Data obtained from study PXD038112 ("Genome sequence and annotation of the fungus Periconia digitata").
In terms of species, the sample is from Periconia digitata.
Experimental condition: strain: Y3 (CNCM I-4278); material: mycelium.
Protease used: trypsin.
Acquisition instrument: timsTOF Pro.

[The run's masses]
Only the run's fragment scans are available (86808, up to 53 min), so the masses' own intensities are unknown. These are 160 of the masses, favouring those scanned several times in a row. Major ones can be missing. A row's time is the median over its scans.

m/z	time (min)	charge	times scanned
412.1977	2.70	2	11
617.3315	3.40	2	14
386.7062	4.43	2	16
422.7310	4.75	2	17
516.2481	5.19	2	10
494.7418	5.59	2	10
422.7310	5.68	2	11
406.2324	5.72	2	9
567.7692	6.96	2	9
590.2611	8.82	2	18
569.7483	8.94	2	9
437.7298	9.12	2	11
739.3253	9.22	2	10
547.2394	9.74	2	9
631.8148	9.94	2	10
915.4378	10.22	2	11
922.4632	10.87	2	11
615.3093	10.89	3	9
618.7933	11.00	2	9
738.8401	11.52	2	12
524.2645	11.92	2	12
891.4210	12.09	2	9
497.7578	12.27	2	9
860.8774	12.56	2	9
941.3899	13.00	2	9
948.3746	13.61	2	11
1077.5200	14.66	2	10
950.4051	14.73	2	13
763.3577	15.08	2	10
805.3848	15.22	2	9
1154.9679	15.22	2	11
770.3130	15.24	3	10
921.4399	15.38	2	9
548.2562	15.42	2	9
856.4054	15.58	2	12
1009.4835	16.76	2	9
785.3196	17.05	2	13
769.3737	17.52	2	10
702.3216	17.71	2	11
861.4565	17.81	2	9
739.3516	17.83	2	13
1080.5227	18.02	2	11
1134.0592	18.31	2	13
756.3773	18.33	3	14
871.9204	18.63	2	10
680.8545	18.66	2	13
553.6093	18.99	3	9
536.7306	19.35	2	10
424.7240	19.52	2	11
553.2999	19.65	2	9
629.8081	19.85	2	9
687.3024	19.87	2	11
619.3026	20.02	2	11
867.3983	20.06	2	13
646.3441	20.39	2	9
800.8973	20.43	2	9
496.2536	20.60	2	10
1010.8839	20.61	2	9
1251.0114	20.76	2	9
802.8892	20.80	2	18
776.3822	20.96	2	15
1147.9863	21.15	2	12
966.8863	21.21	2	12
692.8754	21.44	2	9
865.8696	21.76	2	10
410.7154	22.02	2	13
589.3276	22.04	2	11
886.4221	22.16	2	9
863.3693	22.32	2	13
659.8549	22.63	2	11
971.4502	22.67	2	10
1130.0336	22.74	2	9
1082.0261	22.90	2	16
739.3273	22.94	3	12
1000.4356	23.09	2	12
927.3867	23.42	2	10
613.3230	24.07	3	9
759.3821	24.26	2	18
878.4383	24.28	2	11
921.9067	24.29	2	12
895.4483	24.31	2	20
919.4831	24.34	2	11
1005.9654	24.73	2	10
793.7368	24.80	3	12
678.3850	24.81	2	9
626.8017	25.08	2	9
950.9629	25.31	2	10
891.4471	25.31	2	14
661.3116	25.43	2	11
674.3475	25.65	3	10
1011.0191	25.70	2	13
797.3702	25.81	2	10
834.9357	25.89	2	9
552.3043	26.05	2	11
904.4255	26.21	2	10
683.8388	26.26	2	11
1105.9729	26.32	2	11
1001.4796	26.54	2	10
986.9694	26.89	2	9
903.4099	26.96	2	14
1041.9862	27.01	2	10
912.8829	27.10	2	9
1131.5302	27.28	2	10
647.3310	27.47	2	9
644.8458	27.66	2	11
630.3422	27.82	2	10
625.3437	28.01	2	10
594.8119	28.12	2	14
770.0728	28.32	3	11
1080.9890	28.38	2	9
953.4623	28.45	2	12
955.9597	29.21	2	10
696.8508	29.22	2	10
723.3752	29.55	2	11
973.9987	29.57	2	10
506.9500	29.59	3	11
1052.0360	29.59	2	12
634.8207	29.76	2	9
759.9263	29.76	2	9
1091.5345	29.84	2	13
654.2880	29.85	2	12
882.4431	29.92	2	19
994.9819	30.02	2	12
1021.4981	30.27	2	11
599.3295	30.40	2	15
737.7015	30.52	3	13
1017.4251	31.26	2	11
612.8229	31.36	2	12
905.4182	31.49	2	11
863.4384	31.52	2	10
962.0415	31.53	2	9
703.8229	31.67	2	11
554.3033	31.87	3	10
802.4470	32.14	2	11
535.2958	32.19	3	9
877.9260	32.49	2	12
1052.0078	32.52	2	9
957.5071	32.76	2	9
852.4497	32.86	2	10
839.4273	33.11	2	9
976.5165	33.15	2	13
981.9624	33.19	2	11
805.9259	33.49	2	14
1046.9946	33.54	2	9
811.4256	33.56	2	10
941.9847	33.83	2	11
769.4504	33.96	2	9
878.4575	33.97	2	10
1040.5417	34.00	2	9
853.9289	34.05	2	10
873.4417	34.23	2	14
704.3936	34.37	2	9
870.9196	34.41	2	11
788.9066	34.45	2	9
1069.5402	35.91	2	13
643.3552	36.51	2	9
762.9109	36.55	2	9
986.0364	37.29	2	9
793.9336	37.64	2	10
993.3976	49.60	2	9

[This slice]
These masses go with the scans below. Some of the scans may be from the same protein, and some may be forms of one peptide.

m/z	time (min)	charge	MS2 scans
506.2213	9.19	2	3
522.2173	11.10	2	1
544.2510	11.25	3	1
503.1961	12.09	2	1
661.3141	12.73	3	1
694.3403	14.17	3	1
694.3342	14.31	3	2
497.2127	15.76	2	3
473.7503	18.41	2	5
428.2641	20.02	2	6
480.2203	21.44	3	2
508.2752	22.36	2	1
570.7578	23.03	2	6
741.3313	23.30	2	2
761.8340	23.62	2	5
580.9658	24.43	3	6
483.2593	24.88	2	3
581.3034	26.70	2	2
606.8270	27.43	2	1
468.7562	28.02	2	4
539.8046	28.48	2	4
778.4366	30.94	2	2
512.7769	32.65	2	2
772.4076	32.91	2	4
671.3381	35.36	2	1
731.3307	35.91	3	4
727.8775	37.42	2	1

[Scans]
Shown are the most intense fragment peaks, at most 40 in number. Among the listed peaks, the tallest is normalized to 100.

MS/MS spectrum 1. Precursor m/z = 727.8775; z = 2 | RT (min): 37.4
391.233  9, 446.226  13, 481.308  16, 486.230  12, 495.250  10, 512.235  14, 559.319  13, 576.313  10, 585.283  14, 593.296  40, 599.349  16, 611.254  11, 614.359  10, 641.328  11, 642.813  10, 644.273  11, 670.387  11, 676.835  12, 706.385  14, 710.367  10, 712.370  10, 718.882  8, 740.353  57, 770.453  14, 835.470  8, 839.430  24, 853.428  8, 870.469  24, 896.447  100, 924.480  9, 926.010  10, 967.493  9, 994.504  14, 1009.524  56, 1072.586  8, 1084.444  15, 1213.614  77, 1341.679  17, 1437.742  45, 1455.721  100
Proposed peptide: LQGFLGVFPEYGK
Est. probability: 0.99
From: Carboxypeptidase (PDIGIT_LOCUS3451, A0A9W4XJ54)
Fragment annotation: 896.447: y8, 1213.614: y11, 740.353: y6, 1009.524: y9, 593.296: y5, 839.430: y7, 1341.679: y12, 559.319: b5, 718.882: p-H2O^2

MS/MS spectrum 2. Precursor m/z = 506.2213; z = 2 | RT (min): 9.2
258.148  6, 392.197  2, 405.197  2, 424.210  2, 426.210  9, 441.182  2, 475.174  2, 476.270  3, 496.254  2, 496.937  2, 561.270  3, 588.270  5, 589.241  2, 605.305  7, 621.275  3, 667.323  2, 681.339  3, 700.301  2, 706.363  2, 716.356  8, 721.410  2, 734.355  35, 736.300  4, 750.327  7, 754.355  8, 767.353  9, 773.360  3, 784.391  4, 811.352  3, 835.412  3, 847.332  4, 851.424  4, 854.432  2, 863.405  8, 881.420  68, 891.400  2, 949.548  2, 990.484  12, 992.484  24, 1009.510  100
Proposed peptide: C[Carbamidomethyl]PSYVEEK
Est. probability: 0.90
From: Carboxypeptidase (PDIGIT_LOCUS3451, A0A9W4XJ54)
Fragment annotation: 426.210: y7^2, 754.355: y6, 258.148: y2-H2O, 736.300: b6, 851.424: y7, 847.332: b7-H2O, 405.197: y3, 589.241: b5-H2O, 667.323: y5

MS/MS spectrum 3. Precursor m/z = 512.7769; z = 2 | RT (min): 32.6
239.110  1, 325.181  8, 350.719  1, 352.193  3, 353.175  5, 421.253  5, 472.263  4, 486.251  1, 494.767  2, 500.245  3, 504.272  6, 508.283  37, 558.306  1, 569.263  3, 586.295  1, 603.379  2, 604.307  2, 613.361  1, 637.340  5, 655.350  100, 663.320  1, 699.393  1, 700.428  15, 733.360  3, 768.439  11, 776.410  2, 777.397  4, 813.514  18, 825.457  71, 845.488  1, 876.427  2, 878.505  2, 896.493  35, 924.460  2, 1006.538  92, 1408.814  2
Proposed peptide: QAGLFSFVR
Est. probability: 0.99
From: Carboxypeptidase (PDIGIT_LOCUS3451, A0A9W4XJ54)
Fragment annotation: 655.350: y5, 825.457: y7, 508.283: y4, 896.493: y8, 768.439: y6, 504.272: p-NH3^2, 353.175: b4-NH3, 421.253: y3, 637.340: y5-H2O, 733.360: b7-H2O, 352.193: b4-H2O, 500.245: b5-NH3, 604.307: b6, 239.110: b3-H2O, 586.295: b6-H2O

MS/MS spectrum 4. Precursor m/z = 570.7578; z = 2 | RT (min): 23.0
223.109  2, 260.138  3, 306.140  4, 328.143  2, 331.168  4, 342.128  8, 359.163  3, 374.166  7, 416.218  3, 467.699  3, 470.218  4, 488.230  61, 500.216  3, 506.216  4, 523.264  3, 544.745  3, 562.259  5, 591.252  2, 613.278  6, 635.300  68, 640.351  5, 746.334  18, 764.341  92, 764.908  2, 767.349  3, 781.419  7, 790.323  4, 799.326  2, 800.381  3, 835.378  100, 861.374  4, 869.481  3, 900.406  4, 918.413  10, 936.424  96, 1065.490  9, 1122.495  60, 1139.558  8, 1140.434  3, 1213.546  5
Proposed peptide: GFTAEFPEDK
Est. probability: 0.99
From: Inhibitor I9 domain-containing protein (PDIGIT_LOCUS7135, A0A9W4UDA6)
Fragment annotation: 835.378: y7, 936.424: y8, 764.341: y6, 635.300: y5, 488.230: y4, 746.334: y6-H2O, 918.413: y8-H2O, 1065.490: y9-H2O, 342.128: PED internal, 374.166: y6-NH3^2, 506.216: b5, 861.374: b8-H2O, 470.218: y4-H2O, 306.140: b3

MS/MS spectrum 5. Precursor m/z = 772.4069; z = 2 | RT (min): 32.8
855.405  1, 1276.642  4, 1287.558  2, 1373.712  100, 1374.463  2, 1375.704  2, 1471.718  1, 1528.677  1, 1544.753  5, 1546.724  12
Proposed peptide: AVPPGIC[Carbamidomethyl]ELSPLYK
Est. probability: 0.60
From: Carboxypeptidase (PDIGIT_LOCUS3451, A0A9W4XJ54), if the peptide is right
Fragment annotation: 1373.712: y12, 1276.642: y11

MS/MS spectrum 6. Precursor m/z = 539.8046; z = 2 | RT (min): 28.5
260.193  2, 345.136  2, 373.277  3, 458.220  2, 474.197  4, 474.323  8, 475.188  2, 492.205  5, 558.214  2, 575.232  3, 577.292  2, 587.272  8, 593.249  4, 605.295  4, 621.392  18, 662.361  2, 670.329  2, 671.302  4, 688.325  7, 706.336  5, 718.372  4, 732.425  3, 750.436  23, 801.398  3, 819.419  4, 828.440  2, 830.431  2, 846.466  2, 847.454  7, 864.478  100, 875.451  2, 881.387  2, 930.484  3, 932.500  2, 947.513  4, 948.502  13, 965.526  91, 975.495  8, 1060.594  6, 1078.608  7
Proposed peptide: ITNEFTLIK
Est. probability: 0.99
From: Inhibitor I9 domain-containing protein (PDIGIT_LOCUS7135, A0A9W4UDA6)
Fragment annotation: 864.478: y7, 965.526: y8, 750.436: y6, 621.392: y5, 948.502: y8-NH3, 587.272: b5-H2O, 474.323: y4, 847.454: y7-NH3, 1078.608: p, 688.325: b6-H2O, 492.205: TNEF internal, 706.336: b6, 605.295: b5, 947.513: y8-H2O, 819.419: b7, 801.398: b7-H2O, 732.425: y6-H2O, 373.277: y3, 260.193: y2, 577.292: a5, 846.466: y7-H2O, 345.136: TNE internal, 932.500: b8, 458.220: b4

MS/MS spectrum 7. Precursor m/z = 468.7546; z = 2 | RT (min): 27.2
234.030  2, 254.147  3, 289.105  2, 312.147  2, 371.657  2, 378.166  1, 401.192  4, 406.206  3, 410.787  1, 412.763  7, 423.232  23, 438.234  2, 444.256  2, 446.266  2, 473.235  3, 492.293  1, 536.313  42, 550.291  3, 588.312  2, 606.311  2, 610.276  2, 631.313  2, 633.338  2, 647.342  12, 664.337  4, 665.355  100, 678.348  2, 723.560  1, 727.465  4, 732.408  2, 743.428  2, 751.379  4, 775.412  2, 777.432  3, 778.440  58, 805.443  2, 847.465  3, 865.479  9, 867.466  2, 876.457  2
Proposed peptide: ASLEIFTR
Est. probability: 0.99
From: Carboxypeptidase (PDIGIT_LOCUS3451, A0A9W4XJ54)
Fragment annotation: 665.355: y5, 778.440: y6, 536.313: y4, 423.232: y3, 647.342: y5-H2O, 865.479: y7, 847.465: y7-H2O, 406.206: y3-NH3, 254.147: b3-H2O

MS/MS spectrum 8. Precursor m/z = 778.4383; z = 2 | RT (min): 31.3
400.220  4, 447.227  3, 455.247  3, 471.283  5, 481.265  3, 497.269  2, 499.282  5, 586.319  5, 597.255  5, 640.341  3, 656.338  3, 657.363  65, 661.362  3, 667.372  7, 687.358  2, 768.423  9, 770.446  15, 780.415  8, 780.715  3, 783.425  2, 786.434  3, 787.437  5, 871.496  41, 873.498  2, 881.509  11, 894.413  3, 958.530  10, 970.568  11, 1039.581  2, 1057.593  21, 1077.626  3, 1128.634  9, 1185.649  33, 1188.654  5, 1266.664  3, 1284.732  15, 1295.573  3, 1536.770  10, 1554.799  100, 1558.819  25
Proposed peptide: SALVGASVTIPITNGR
Est. probability: 0.99
From: Uncharacterized protein (PDIGIT_LOCUS2938, A0A9W4U6V3)
Fragment annotation: 657.363: y6, 871.496: y8, 1185.649: y12, 1057.593: y10, 770.446: y7, 1284.732: y13, 970.568: y9, 881.509: b10-H2O, 768.423: b9-H2O, 1128.634: y11, 667.372: b8-H2O, 586.319: b7, 499.282: b6, 640.341: y6-NH3, 447.227: y4, 786.434: b9, 481.265: b6-H2O, 1039.581: y10-H2O

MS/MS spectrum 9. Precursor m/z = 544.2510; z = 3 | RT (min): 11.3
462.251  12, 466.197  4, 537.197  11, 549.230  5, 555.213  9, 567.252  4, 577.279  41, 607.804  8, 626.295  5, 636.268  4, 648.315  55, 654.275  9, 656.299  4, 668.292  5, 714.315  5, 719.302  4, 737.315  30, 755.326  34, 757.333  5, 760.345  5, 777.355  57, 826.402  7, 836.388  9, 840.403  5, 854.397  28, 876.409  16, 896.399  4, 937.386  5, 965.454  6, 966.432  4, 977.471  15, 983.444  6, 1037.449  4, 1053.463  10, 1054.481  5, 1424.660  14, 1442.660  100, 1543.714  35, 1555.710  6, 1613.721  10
Proposed peptide: STNDHVTVEADSEVK
Est. probability: 0.99
From: Inhibitor I9 domain-containing protein (PDIGIT_LOCUS7135, A0A9W4UDA6)
Fragment annotation: 1442.660: y13, 777.355: y7, 648.315: y6, 577.279: y5, 1543.714: y14, 755.326: b7, 737.315: b7-H2O, 854.397: b8, 977.471: y9, 1424.660: y13-H2O, 462.251: y4, 537.197: b5-H2O, 654.275: b6, 836.388: b8-H2O, 555.213: b5, 826.402: a8, 983.444: b9, 1054.481: b10, 656.299: y12-NH3^2, 636.268: b6-H2O, 1037.449: b10-NH3

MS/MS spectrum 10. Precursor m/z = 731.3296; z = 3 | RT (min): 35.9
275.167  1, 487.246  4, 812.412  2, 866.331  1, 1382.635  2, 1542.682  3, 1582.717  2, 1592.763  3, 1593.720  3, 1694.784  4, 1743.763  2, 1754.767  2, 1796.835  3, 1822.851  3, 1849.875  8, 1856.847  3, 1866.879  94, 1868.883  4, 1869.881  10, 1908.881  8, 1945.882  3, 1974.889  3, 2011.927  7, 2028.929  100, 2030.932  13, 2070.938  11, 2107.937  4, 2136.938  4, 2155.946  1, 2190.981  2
Proposed peptide: no confident match

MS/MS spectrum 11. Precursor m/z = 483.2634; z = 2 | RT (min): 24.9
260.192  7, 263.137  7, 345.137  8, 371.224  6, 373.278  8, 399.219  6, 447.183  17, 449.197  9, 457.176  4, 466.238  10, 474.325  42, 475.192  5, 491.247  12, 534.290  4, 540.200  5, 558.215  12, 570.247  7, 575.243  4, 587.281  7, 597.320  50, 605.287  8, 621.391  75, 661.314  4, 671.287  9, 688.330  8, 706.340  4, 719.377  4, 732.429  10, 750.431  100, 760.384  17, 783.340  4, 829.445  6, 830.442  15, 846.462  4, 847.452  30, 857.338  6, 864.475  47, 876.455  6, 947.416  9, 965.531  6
Against scan 6, this peptide measures about 113.08 Da lighter. Recurring here: that scan's y2, y3, y4, y5, y6 and y7. Moved by the same mass: that scan's b4 to 345.137 (b3 here), b7 to 706.340 (b6 here).
Proposed peptide: TNEFTLIK
Est. probability: 0.99
From: Inhibitor I9 domain-containing protein (PDIGIT_LOCUS7135, A0A9W4UDA6)
Fragment annotation: 750.431: y6, 621.391: y5, 864.475: y7, 474.325: y4, 847.452: y7-NH3, 491.247: EFTL internal, 732.429: y6-H2O, 345.137: b3, 688.330: b6-H2O, 373.278: y3, 260.192: y2, 575.243: b5-H2O, 706.340: b6, 846.462: y7-H2O

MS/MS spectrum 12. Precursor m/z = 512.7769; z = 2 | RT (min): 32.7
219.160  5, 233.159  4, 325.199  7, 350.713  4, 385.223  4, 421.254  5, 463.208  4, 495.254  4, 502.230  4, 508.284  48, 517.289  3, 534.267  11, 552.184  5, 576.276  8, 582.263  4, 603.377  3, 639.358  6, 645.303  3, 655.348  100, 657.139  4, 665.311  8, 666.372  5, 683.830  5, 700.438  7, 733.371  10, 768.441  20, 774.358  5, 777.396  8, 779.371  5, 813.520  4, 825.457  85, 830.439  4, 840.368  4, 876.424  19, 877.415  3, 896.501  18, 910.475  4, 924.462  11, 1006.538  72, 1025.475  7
The same precursor as scan 3 and at about the same time. Shared peaks include scan 3's y3, y4, y5, y6, y7 and y8.
Proposed peptide: QAGLFSFVR
Est. probability: 0.99
From: Carboxypeptidase (PDIGIT_LOCUS3451, A0A9W4XJ54)
Fragment annotation: 655.348: y5, 825.457: y7, 508.284: y4, 768.441: y6, 896.501: y8, 733.371: b7-H2O, 421.254: y3, 495.254: LFSF internal

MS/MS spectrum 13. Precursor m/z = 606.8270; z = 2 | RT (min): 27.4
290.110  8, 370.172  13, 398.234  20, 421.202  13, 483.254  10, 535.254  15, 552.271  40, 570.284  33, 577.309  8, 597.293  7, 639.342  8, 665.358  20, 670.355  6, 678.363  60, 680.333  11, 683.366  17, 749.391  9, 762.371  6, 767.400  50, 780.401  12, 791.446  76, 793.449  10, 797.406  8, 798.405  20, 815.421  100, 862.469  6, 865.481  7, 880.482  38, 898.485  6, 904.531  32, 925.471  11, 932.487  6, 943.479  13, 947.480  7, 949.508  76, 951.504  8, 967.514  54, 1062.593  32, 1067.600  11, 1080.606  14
Proposed peptide: GSYLITDTITK as its M+1 isotope
Est. probability: 0.99
From: Uncharacterized protein (PDIGIT_LOCUS2938, A0A9W4U6V3)
Fragment annotation: 791.446: y7, 678.363: y6, 904.531: y8, 421.202: b4, 1067.600: y9, 290.110: b3-H2O, 577.309: y5

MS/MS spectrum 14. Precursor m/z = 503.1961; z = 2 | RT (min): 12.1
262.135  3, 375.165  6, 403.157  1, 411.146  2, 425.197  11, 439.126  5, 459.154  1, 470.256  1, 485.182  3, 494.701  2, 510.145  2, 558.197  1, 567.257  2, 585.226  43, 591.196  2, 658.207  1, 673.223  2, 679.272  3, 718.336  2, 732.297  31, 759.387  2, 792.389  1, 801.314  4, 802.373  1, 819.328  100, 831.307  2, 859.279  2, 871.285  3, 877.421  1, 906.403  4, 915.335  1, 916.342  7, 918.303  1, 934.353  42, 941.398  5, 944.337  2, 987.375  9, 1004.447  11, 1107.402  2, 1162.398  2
Proposed peptide: ADSFC[Carbamidomethyl]YDK
Est. probability: 0.99
From: Carboxypeptidase (PDIGIT_LOCUS3451, A0A9W4XJ54)
Fragment annotation: 819.328: y6, 585.226: y4, 934.353: y7, 732.297: y5, 425.197: y3, 916.342: y7-H2O, 439.126: C[Carbamidomethyl]YD internal, 801.314: y6-H2O, 262.135: y2, 859.279: b7, 558.197: SFC[Carbamidomethyl]Y internal, 403.157: b4-H2O

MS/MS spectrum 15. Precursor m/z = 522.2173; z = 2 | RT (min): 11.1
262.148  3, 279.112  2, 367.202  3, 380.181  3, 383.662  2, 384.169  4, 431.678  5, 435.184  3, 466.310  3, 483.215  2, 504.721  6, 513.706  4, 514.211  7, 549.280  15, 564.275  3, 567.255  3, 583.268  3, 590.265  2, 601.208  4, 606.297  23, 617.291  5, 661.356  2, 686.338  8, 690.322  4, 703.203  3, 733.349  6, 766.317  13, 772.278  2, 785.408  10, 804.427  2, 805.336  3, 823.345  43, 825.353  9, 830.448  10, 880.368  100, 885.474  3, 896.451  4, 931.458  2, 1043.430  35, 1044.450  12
Proposed peptide: YGGC[Carbamidomethyl]GTWSR
Est. probability: 0.99
From: Carboxypeptidase (PDIGIT_LOCUS3451, A0A9W4XJ54)
Fragment annotation: 880.368: y8, 823.345: y7, 1043.430: p, 606.297: y5, 549.280: y4, 766.317: y6, 431.678: y8-H2O^2, 513.706: p-NH3^2, 805.336: y7-H2O, 262.148: y2, 383.662: y6^2

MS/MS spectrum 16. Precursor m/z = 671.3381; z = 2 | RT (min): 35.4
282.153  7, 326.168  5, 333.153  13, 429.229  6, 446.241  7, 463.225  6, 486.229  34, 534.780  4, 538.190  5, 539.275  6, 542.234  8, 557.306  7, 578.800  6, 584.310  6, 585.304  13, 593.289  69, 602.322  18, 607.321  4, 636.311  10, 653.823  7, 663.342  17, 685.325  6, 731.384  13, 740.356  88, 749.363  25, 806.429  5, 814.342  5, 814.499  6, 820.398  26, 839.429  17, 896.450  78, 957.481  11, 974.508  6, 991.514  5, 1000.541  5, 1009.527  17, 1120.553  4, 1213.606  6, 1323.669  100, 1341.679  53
Compared with scan 1, this peptide measures about 113.08 Da lighter. The peaks in common include scan 1's y5, y6, y7, y8, y9 and y11. Shifted by that mass: that scan's b5 to 446.241 (b4 here).
Proposed peptide: QGFLGVFPEYGK
Est. probability: 0.99
From: Carboxypeptidase (PDIGIT_LOCUS3451, A0A9W4XJ54)
Fragment annotation: 740.356: y6, 896.450: y8, 593.289: y5, 1341.679: p, 486.229: b5-NH3, 602.322: b6, 839.429: y7, 1009.527: y9, 585.304: b6-NH3, 333.153: b3, 731.384: b7-H2O, 957.481: b9-H2O, 446.241: b4, 1213.606: y11, 584.310: b6-H2O, 578.800: y10^2, 991.514: y9-H2O, 607.321: y11^2, 1120.553: b10-H2O

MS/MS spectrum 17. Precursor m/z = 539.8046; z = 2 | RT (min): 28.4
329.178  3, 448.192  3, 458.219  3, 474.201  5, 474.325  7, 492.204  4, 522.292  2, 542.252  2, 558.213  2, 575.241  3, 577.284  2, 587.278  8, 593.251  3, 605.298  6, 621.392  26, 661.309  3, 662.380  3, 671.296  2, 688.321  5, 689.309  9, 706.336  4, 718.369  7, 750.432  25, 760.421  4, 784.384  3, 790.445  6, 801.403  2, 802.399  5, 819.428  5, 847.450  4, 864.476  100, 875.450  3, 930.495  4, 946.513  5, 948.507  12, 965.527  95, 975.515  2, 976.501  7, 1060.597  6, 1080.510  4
The same precursor as scan 6 and at about the same time. Shared peaks include scan 6's b5, b6, b7, y4, y5, y6, y7 and y8.
Proposed peptide: ITNEFTLIK
Est. probability: 0.99
From: Inhibitor I9 domain-containing protein (PDIGIT_LOCUS7135, A0A9W4UDA6)
Fragment annotation: 864.476: y7, 965.527: y8, 621.392: y5, 750.432: y6, 948.507: y8-NH3, 689.309: b6-NH3, 587.278: b5-H2O, 474.325: y4, 605.298: b5, 819.428: b7, 802.399: b7-NH3, 688.321: b6-H2O, 847.450: y7-NH3, 706.336: b6, 492.204: TNEF internal, 458.219: b4, 329.178: b3, 801.403: b7-H2O

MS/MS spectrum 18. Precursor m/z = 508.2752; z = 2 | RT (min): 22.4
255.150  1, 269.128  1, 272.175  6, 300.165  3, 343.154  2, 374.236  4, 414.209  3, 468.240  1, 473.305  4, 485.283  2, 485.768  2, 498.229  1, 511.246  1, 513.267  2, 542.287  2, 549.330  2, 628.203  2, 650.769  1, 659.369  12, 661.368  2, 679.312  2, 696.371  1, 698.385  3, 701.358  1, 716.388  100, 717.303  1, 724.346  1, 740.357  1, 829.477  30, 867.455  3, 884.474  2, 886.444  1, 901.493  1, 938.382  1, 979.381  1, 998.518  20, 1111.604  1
Proposed peptide: WIGGEVVAGK
Est. probability: 0.99
From: Carboxypeptidase (PDIGIT_LOCUS3451, A0A9W4XJ54)
Fragment annotation: 716.388: y8, 829.477: y9, 659.369: y7, 272.175: a2, 473.305: y5, 374.236: y4, 414.209: b4, 698.385: y8-H2O, 300.165: b2

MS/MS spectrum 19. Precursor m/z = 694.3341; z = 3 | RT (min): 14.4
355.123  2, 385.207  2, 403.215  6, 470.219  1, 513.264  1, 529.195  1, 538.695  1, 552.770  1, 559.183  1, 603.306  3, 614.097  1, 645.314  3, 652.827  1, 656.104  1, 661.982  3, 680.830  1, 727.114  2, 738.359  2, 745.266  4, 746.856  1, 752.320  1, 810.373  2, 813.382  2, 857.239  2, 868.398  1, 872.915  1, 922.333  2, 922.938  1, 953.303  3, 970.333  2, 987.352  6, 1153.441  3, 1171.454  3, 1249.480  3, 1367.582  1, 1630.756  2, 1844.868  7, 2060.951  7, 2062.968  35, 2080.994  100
Proposed peptide: VHTLSTNDHVTVEADSEVK
Est. probability: 0.90
From: Inhibitor I9 domain-containing protein (PDIGIT_LOCUS7135, A0A9W4UDA6)
Fragment annotation: 2080.994: p, 1844.868: y17, 810.373: b15^2, 922.938: y17^2, 652.827: b12^2, 552.770: b10^2

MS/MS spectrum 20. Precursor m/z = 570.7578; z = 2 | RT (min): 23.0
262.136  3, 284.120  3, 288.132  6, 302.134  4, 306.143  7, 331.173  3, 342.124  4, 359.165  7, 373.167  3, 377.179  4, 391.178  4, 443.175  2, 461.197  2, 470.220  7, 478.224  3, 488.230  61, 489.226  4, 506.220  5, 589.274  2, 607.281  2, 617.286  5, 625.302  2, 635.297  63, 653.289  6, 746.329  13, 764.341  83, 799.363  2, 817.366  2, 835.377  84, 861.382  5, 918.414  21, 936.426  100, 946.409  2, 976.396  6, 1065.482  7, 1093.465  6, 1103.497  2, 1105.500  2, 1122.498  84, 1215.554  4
The same precursor as scan 4 and at about the same time. Recurring here: scan 4's b3, b5, y4, y5, y6, y7 and y8.
Proposed peptide: GFTAEFPEDK
Est. probability: 0.99
From: Inhibitor I9 domain-containing protein (PDIGIT_LOCUS7135, A0A9W4UDA6)
Fragment annotation: 936.426: y8, 835.377: y7, 764.341: y6, 635.297: y5, 488.230: y4, 918.414: y8-H2O, 746.329: y6-H2O, 359.165: b4-H2O, 306.143: b3, 470.220: y4-H2O, 1065.482: y9-H2O, 288.132: b3-H2O, 653.289: b6, 976.396: b9-H2O, 861.382: b8-H2O, 506.220: b5, 617.286: y5-H2O, 391.178: y3, 377.179: b4, 302.134: TAE internal, 342.124: PED internal, 478.224: a5, 373.167: y3-H2O, 262.136: y2, 284.120: TAE-H2O internal, 817.366: y7-H2O

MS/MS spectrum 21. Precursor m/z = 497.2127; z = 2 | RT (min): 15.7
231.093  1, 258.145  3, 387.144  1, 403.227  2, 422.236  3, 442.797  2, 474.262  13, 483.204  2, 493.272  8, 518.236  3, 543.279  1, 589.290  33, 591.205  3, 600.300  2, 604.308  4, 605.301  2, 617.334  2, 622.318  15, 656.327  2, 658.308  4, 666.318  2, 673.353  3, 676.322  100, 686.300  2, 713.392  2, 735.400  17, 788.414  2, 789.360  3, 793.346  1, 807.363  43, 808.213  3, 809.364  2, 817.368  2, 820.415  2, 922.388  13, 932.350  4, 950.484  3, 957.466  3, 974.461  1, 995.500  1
Proposed peptide: ADMSDALDR
Est. probability: 0.99
From: Uncharacterized protein (PDIGIT_LOCUS2938, A0A9W4U6V3)
Fragment annotation: 676.322: y6, 807.363: y7, 589.290: y5, 922.388: y8, 474.262: y4, 658.308: y6-H2O, 591.205: b6, 403.227: y3

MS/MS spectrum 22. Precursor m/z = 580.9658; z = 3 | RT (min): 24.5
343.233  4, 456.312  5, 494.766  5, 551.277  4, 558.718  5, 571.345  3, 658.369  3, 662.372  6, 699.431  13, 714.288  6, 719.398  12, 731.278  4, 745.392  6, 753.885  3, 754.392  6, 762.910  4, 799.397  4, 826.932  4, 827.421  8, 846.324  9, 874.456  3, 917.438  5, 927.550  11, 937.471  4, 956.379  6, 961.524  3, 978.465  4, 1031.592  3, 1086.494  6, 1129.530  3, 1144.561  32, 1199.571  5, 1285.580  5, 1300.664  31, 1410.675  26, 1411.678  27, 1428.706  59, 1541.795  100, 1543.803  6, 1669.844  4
Proposed peptide: not identified

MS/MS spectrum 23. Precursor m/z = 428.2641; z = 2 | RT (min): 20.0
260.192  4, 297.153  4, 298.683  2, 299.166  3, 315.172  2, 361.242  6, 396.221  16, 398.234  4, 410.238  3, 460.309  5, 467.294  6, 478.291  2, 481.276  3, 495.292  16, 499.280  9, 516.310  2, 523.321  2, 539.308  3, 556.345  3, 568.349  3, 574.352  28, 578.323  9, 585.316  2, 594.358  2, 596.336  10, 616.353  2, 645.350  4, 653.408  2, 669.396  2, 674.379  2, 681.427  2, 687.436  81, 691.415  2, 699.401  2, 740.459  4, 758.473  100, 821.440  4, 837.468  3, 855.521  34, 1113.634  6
Proposed peptide: PAINVTLK
Est. probability: 0.99
From: Inhibitor I9 domain-containing protein (PDIGIT_LOCUS7135, A0A9W4UDA6)
Fragment annotation: 758.473: y7, 687.436: y6, 855.521: p, 574.352: y5, 495.292: b5, 396.221: b4, 596.336: b6, 578.323: b6-H2O, 361.242: y3, 467.294: a5, 460.309: y4, 398.234: AINV internal, 260.192: y2, 740.459: y7-H2O, 556.345: y5-H2O, 691.415: b7-H2O

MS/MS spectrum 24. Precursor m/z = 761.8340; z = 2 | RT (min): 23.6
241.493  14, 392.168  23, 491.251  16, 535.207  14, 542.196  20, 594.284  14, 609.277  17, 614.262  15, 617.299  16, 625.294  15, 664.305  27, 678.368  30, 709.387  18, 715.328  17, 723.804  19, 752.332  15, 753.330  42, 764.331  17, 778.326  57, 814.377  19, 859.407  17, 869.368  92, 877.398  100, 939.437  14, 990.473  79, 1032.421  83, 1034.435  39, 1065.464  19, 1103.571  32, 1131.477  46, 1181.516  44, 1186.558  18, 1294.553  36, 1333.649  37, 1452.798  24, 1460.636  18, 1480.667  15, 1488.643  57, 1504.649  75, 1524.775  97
Proposed peptide: VEYVYDEYTEGR
Est. probability: 0.90
From: Carboxypeptidase (PDIGIT_LOCUS3451, A0A9W4XJ54)
Fragment annotation: 869.368: y7, 1032.421: y8, 1131.477: y9, 753.330: p-NH3^2, 1294.553: y10, 491.251: b4, 625.294: y5

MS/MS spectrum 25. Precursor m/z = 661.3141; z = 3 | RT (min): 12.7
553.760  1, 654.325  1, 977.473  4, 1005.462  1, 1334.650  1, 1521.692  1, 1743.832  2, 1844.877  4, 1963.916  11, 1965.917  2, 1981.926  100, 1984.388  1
Compared with scan 9, the neutral mass is about 351.19 Da heavier. Shared peaks include that scan's y9. Shifted by that mass: that scan's b6 to 1005.462 (b9 here), b9 to 1334.650 (b12 here).
Proposed peptide: HTLSTNDHVTVEADSEVK
Est. probability: 0.90
From: Inhibitor I9 domain-containing protein (PDIGIT_LOCUS7135, A0A9W4UDA6)
Fragment annotation: 1981.926: p, 1844.877: y17, 977.473: y9, 1743.832: y16, 553.760: b10^2, 654.325: b6, 1005.462: b9, 1334.650: b12

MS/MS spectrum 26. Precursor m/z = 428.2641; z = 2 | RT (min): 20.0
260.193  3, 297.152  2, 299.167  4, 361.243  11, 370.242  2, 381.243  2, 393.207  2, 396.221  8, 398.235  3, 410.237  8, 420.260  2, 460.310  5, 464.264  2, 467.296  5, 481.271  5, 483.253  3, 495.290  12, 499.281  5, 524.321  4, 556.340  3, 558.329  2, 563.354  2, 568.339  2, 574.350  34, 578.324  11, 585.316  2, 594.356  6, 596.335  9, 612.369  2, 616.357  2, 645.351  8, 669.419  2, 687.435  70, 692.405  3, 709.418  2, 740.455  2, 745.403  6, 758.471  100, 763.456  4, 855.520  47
Same precursor as scan 23 and at about the same time. Recurring here: scan 23's b5, b6, y2, y3, y4, y5, y6 and y7.
Proposed peptide: PAINVTLK
Est. probability: 0.99
From: Inhibitor I9 domain-containing protein (PDIGIT_LOCUS7135, A0A9W4UDA6)
Fragment annotation: 758.471: y7, 687.435: y6, 855.520: p, 574.350: y5, 495.290: b5, 578.324: b6-H2O, 361.243: y3, 596.335: b6, 396.221: b4, 467.296: a5, 460.310: y4, 299.167: AIN internal, 260.193: y2, 398.235: AINV internal, 556.340: y5-H2O, 669.419: y6-H2O, 740.455: y7-H2O, 568.339: a6, 709.418: b7

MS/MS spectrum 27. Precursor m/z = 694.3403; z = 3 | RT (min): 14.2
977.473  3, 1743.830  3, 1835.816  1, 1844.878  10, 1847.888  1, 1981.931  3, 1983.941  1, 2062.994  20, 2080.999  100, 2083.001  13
Against scan 25, this peptide measures about 99.08 Da heavier. Shared peaks include scan 25's y9, y16 and y17.
Proposed peptide: VHTLSTNDHVTVEADSEVK
Est. probability: 0.90
From: Inhibitor I9 domain-containing protein (PDIGIT_LOCUS7135, A0A9W4UDA6)
Fragment annotation: 2080.999: p, 1844.878: y17, 1981.931: y18, 1743.830: y16, 977.473: y9, 1835.816: b17

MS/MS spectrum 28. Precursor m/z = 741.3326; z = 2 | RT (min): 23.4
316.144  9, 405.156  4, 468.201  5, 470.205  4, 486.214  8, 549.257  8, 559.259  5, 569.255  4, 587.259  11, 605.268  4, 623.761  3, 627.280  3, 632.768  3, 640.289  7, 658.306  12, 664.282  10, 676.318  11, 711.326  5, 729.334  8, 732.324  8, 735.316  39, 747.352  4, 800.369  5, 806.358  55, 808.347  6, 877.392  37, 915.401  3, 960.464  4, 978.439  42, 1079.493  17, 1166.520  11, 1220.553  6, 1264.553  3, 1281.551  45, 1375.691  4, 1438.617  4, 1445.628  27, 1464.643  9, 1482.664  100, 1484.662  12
Proposed peptide: TVN[Deamidated]STTAAADGMWR
Est. probability: 0.99
From: Carboxypeptidase (PDIGIT_LOCUS3451, A0A9W4XJ54)
Fragment annotation: 806.358: y7, 1281.551: y12, 978.439: y9, 735.316: y6, 877.392: y8, 1079.493: y10, 658.306: b7-H2O, 1166.520: y11, 676.318: b7, 587.259: b6-H2O, 664.282: y5, 316.144: b3, 729.334: b8-H2O, 549.257: y4, 486.214: b5-H2O, 732.324: p-H2O^2, 800.369: b9-H2O, 605.268: b6, 747.352: b8, 405.156: N[Deamidated]STT internal, 915.401: b10-H2O, 632.768: y12-NH3^2

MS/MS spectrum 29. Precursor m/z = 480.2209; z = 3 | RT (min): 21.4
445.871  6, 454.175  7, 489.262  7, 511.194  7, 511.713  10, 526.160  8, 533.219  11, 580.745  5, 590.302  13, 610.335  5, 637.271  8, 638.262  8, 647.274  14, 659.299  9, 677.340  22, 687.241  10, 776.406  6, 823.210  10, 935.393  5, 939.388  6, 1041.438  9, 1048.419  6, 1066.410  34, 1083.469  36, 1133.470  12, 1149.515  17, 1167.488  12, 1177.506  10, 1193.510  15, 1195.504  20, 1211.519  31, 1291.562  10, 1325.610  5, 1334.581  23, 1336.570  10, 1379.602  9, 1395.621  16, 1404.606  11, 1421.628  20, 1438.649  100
Proposed peptide: no reliable match

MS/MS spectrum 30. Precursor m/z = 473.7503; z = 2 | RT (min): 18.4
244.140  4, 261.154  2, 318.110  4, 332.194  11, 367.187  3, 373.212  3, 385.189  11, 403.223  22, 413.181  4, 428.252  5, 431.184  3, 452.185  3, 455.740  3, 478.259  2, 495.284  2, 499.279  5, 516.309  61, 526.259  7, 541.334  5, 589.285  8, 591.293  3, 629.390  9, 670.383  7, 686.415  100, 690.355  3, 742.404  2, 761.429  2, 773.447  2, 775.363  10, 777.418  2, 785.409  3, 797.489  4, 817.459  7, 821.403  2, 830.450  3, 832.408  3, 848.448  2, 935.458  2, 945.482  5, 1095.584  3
Proposed peptide: EMGILAANK
Est. probability: 0.99
From: Carboxypeptidase (PDIGIT_LOCUS3451, A0A9W4XJ54)
Fragment annotation: 686.415: y7, 516.309: y5, 403.223: y4, 332.194: y3, 629.390: y6, 526.259: b5-H2O, 817.459: y8, 499.279: y5-NH3, 318.110: b3, 413.181: b4-H2O, 261.154: y2

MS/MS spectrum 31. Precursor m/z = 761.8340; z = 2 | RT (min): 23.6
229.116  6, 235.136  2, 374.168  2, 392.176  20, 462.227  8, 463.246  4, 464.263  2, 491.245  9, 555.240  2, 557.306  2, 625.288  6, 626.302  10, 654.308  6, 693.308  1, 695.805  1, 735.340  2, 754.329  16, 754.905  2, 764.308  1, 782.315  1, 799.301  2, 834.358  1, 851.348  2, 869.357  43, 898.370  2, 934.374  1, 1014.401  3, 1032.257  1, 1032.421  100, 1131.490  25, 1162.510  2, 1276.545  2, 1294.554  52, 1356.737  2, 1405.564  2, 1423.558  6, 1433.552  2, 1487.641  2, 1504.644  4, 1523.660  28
The same precursor as scan 24 and at about the same time. Shared peaks include that scan's b4, y5, y7, y8, y9 and y10.
Proposed peptide: VEYVYDEYTEGR
Est. probability: 0.99
From: Carboxypeptidase (PDIGIT_LOCUS3451, A0A9W4XJ54)
Fragment annotation: 1032.421: y8, 1294.554: y10, 869.357: y7, 1131.490: y9, 392.176: b3, 754.329: y6, 491.245: b4, 462.227: y4, 654.308: b5, 625.288: y5, 229.116: b2, 1014.401: y8-H2O, 555.240: EYVY internal, 1405.564: y11-H2O, 851.348: y7-H2O, 898.370: b7, 1276.545: y10-H2O, 374.168: b3-H2O

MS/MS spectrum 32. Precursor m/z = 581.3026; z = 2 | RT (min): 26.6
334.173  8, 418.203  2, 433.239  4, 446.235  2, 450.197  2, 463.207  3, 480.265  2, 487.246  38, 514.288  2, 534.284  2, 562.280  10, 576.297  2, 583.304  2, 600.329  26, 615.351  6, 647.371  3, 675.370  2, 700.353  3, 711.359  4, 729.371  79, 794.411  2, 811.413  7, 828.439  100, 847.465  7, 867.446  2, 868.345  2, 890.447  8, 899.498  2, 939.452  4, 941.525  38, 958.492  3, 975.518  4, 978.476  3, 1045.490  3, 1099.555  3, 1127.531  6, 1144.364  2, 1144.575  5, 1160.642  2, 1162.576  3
Proposed peptide: GYIVELPENK
Est. probability: 0.99
From: Carboxypeptidase (PDIGIT_LOCUS3451, A0A9W4XJ54)
Fragment annotation: 828.439: y7, 729.371: y6, 941.525: y8, 487.246: y4, 600.329: y5, 562.280: b5, 334.173: b3, 811.413: y7-NH3, 711.359: y6-H2O, 433.239: b4, 647.371: a6, 583.304: y5-NH3, 534.284: a5, 675.370: b6

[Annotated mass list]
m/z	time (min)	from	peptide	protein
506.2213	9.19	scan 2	C[Carbamidomethyl]PSYVEEK	Carboxypeptidase (A0A9W4XJ54)
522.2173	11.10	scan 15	YGGC[Carbamidomethyl]GTWSR	Carboxypeptidase (A0A9W4XJ54)
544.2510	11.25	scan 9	STNDHVTVEADSEVK	Inhibitor I9 domain-containing protein (A0A9W4UDA6)
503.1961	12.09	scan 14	ADSFC[Carbamidomethyl]YDK	Carboxypeptidase (A0A9W4XJ54)
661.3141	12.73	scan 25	HTLSTNDHVTVEADSEVK	Inhibitor I9 domain-containing protein (A0A9W4UDA6)
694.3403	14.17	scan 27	VHTLSTNDHVTVEADSEVK	Inhibitor I9 domain-containing protein (A0A9W4UDA6)
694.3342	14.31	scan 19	VHTLSTNDHVTVEADSEVK	Inhibitor I9 domain-containing protein (A0A9W4UDA6)
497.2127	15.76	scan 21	ADMSDALDR	Uncharacterized protein (A0A9W4U6V3)
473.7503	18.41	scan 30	EMGILAANK	Carboxypeptidase (A0A9W4XJ54)
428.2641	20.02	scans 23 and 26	PAINVTLK	Inhibitor I9 domain-containing protein (A0A9W4UDA6)
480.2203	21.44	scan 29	unknown	-
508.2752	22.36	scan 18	WIGGEVVAGK	Carboxypeptidase (A0A9W4XJ54)
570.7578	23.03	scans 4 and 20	GFTAEFPEDK	Inhibitor I9 domain-containing protein (A0A9W4UDA6)
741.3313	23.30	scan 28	TVN[Deamidated]STTAAADGMWR	Carboxypeptidase (A0A9W4XJ54)
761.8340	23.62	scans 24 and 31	VEYVYDEYTEGR	Carboxypeptidase (A0A9W4XJ54)
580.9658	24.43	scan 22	unknown	-
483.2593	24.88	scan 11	TNEFTLIK	Inhibitor I9 domain-containing protein (A0A9W4UDA6)
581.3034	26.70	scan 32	GYIVELPENK	Carboxypeptidase (A0A9W4XJ54)
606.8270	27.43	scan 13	GSYLITDTITK as its M+1 isotope	Uncharacterized protein (A0A9W4U6V3)
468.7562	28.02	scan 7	ASLEIFTR	Carboxypeptidase (A0A9W4XJ54)
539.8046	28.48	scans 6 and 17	ITNEFTLIK	Inhibitor I9 domain-containing protein (A0A9W4UDA6)
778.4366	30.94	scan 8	SALVGASVTIPITNGR	Uncharacterized protein (A0A9W4U6V3)
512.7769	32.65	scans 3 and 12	QAGLFSFVR	Carboxypeptidase (A0A9W4XJ54)
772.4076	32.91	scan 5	AVPPGIC[Carbamidomethyl]ELSPLYK (uncertain)	Carboxypeptidase (A0A9W4XJ54), if the peptide is right
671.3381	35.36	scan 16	QGFLGVFPEYGK	Carboxypeptidase (A0A9W4XJ54)
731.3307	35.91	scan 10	unknown	-
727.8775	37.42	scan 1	LQGFLGVFPEYGK	Carboxypeptidase (A0A9W4XJ54)

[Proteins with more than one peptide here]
- Scans 1, 2, 3, 7, 12, 14, 15, 16, 18, 24, 28, 30, 31 and 32: 12 peptides of Carboxypeptidase (PDIGIT_LOCUS3451, A0A9W4XJ54). These scans cover residues 157-183, 189-202, 204-216, 326-345, 402-410, 432-441, 468-476 and 491-498 of its 609 residues. Scan 5 may belong here too.
- Scans 4, 6, 9, 11, 17, 19, 20, 23, 25, 26 and 27: 7 peptides of Inhibitor I9 domain-containing protein (PDIGIT_LOCUS7135, A0A9W4UDA6). These scans cover residues 2-9 and 31-68 of its 70 residues.
- Scans 8, 13 and 21: 3 peptides of Uncharacterized protein (PDIGIT_LOCUS2938, A0A9W4U6V3). These scans cover residues 199-209, 245-253 and 280-295 of its 327 residues.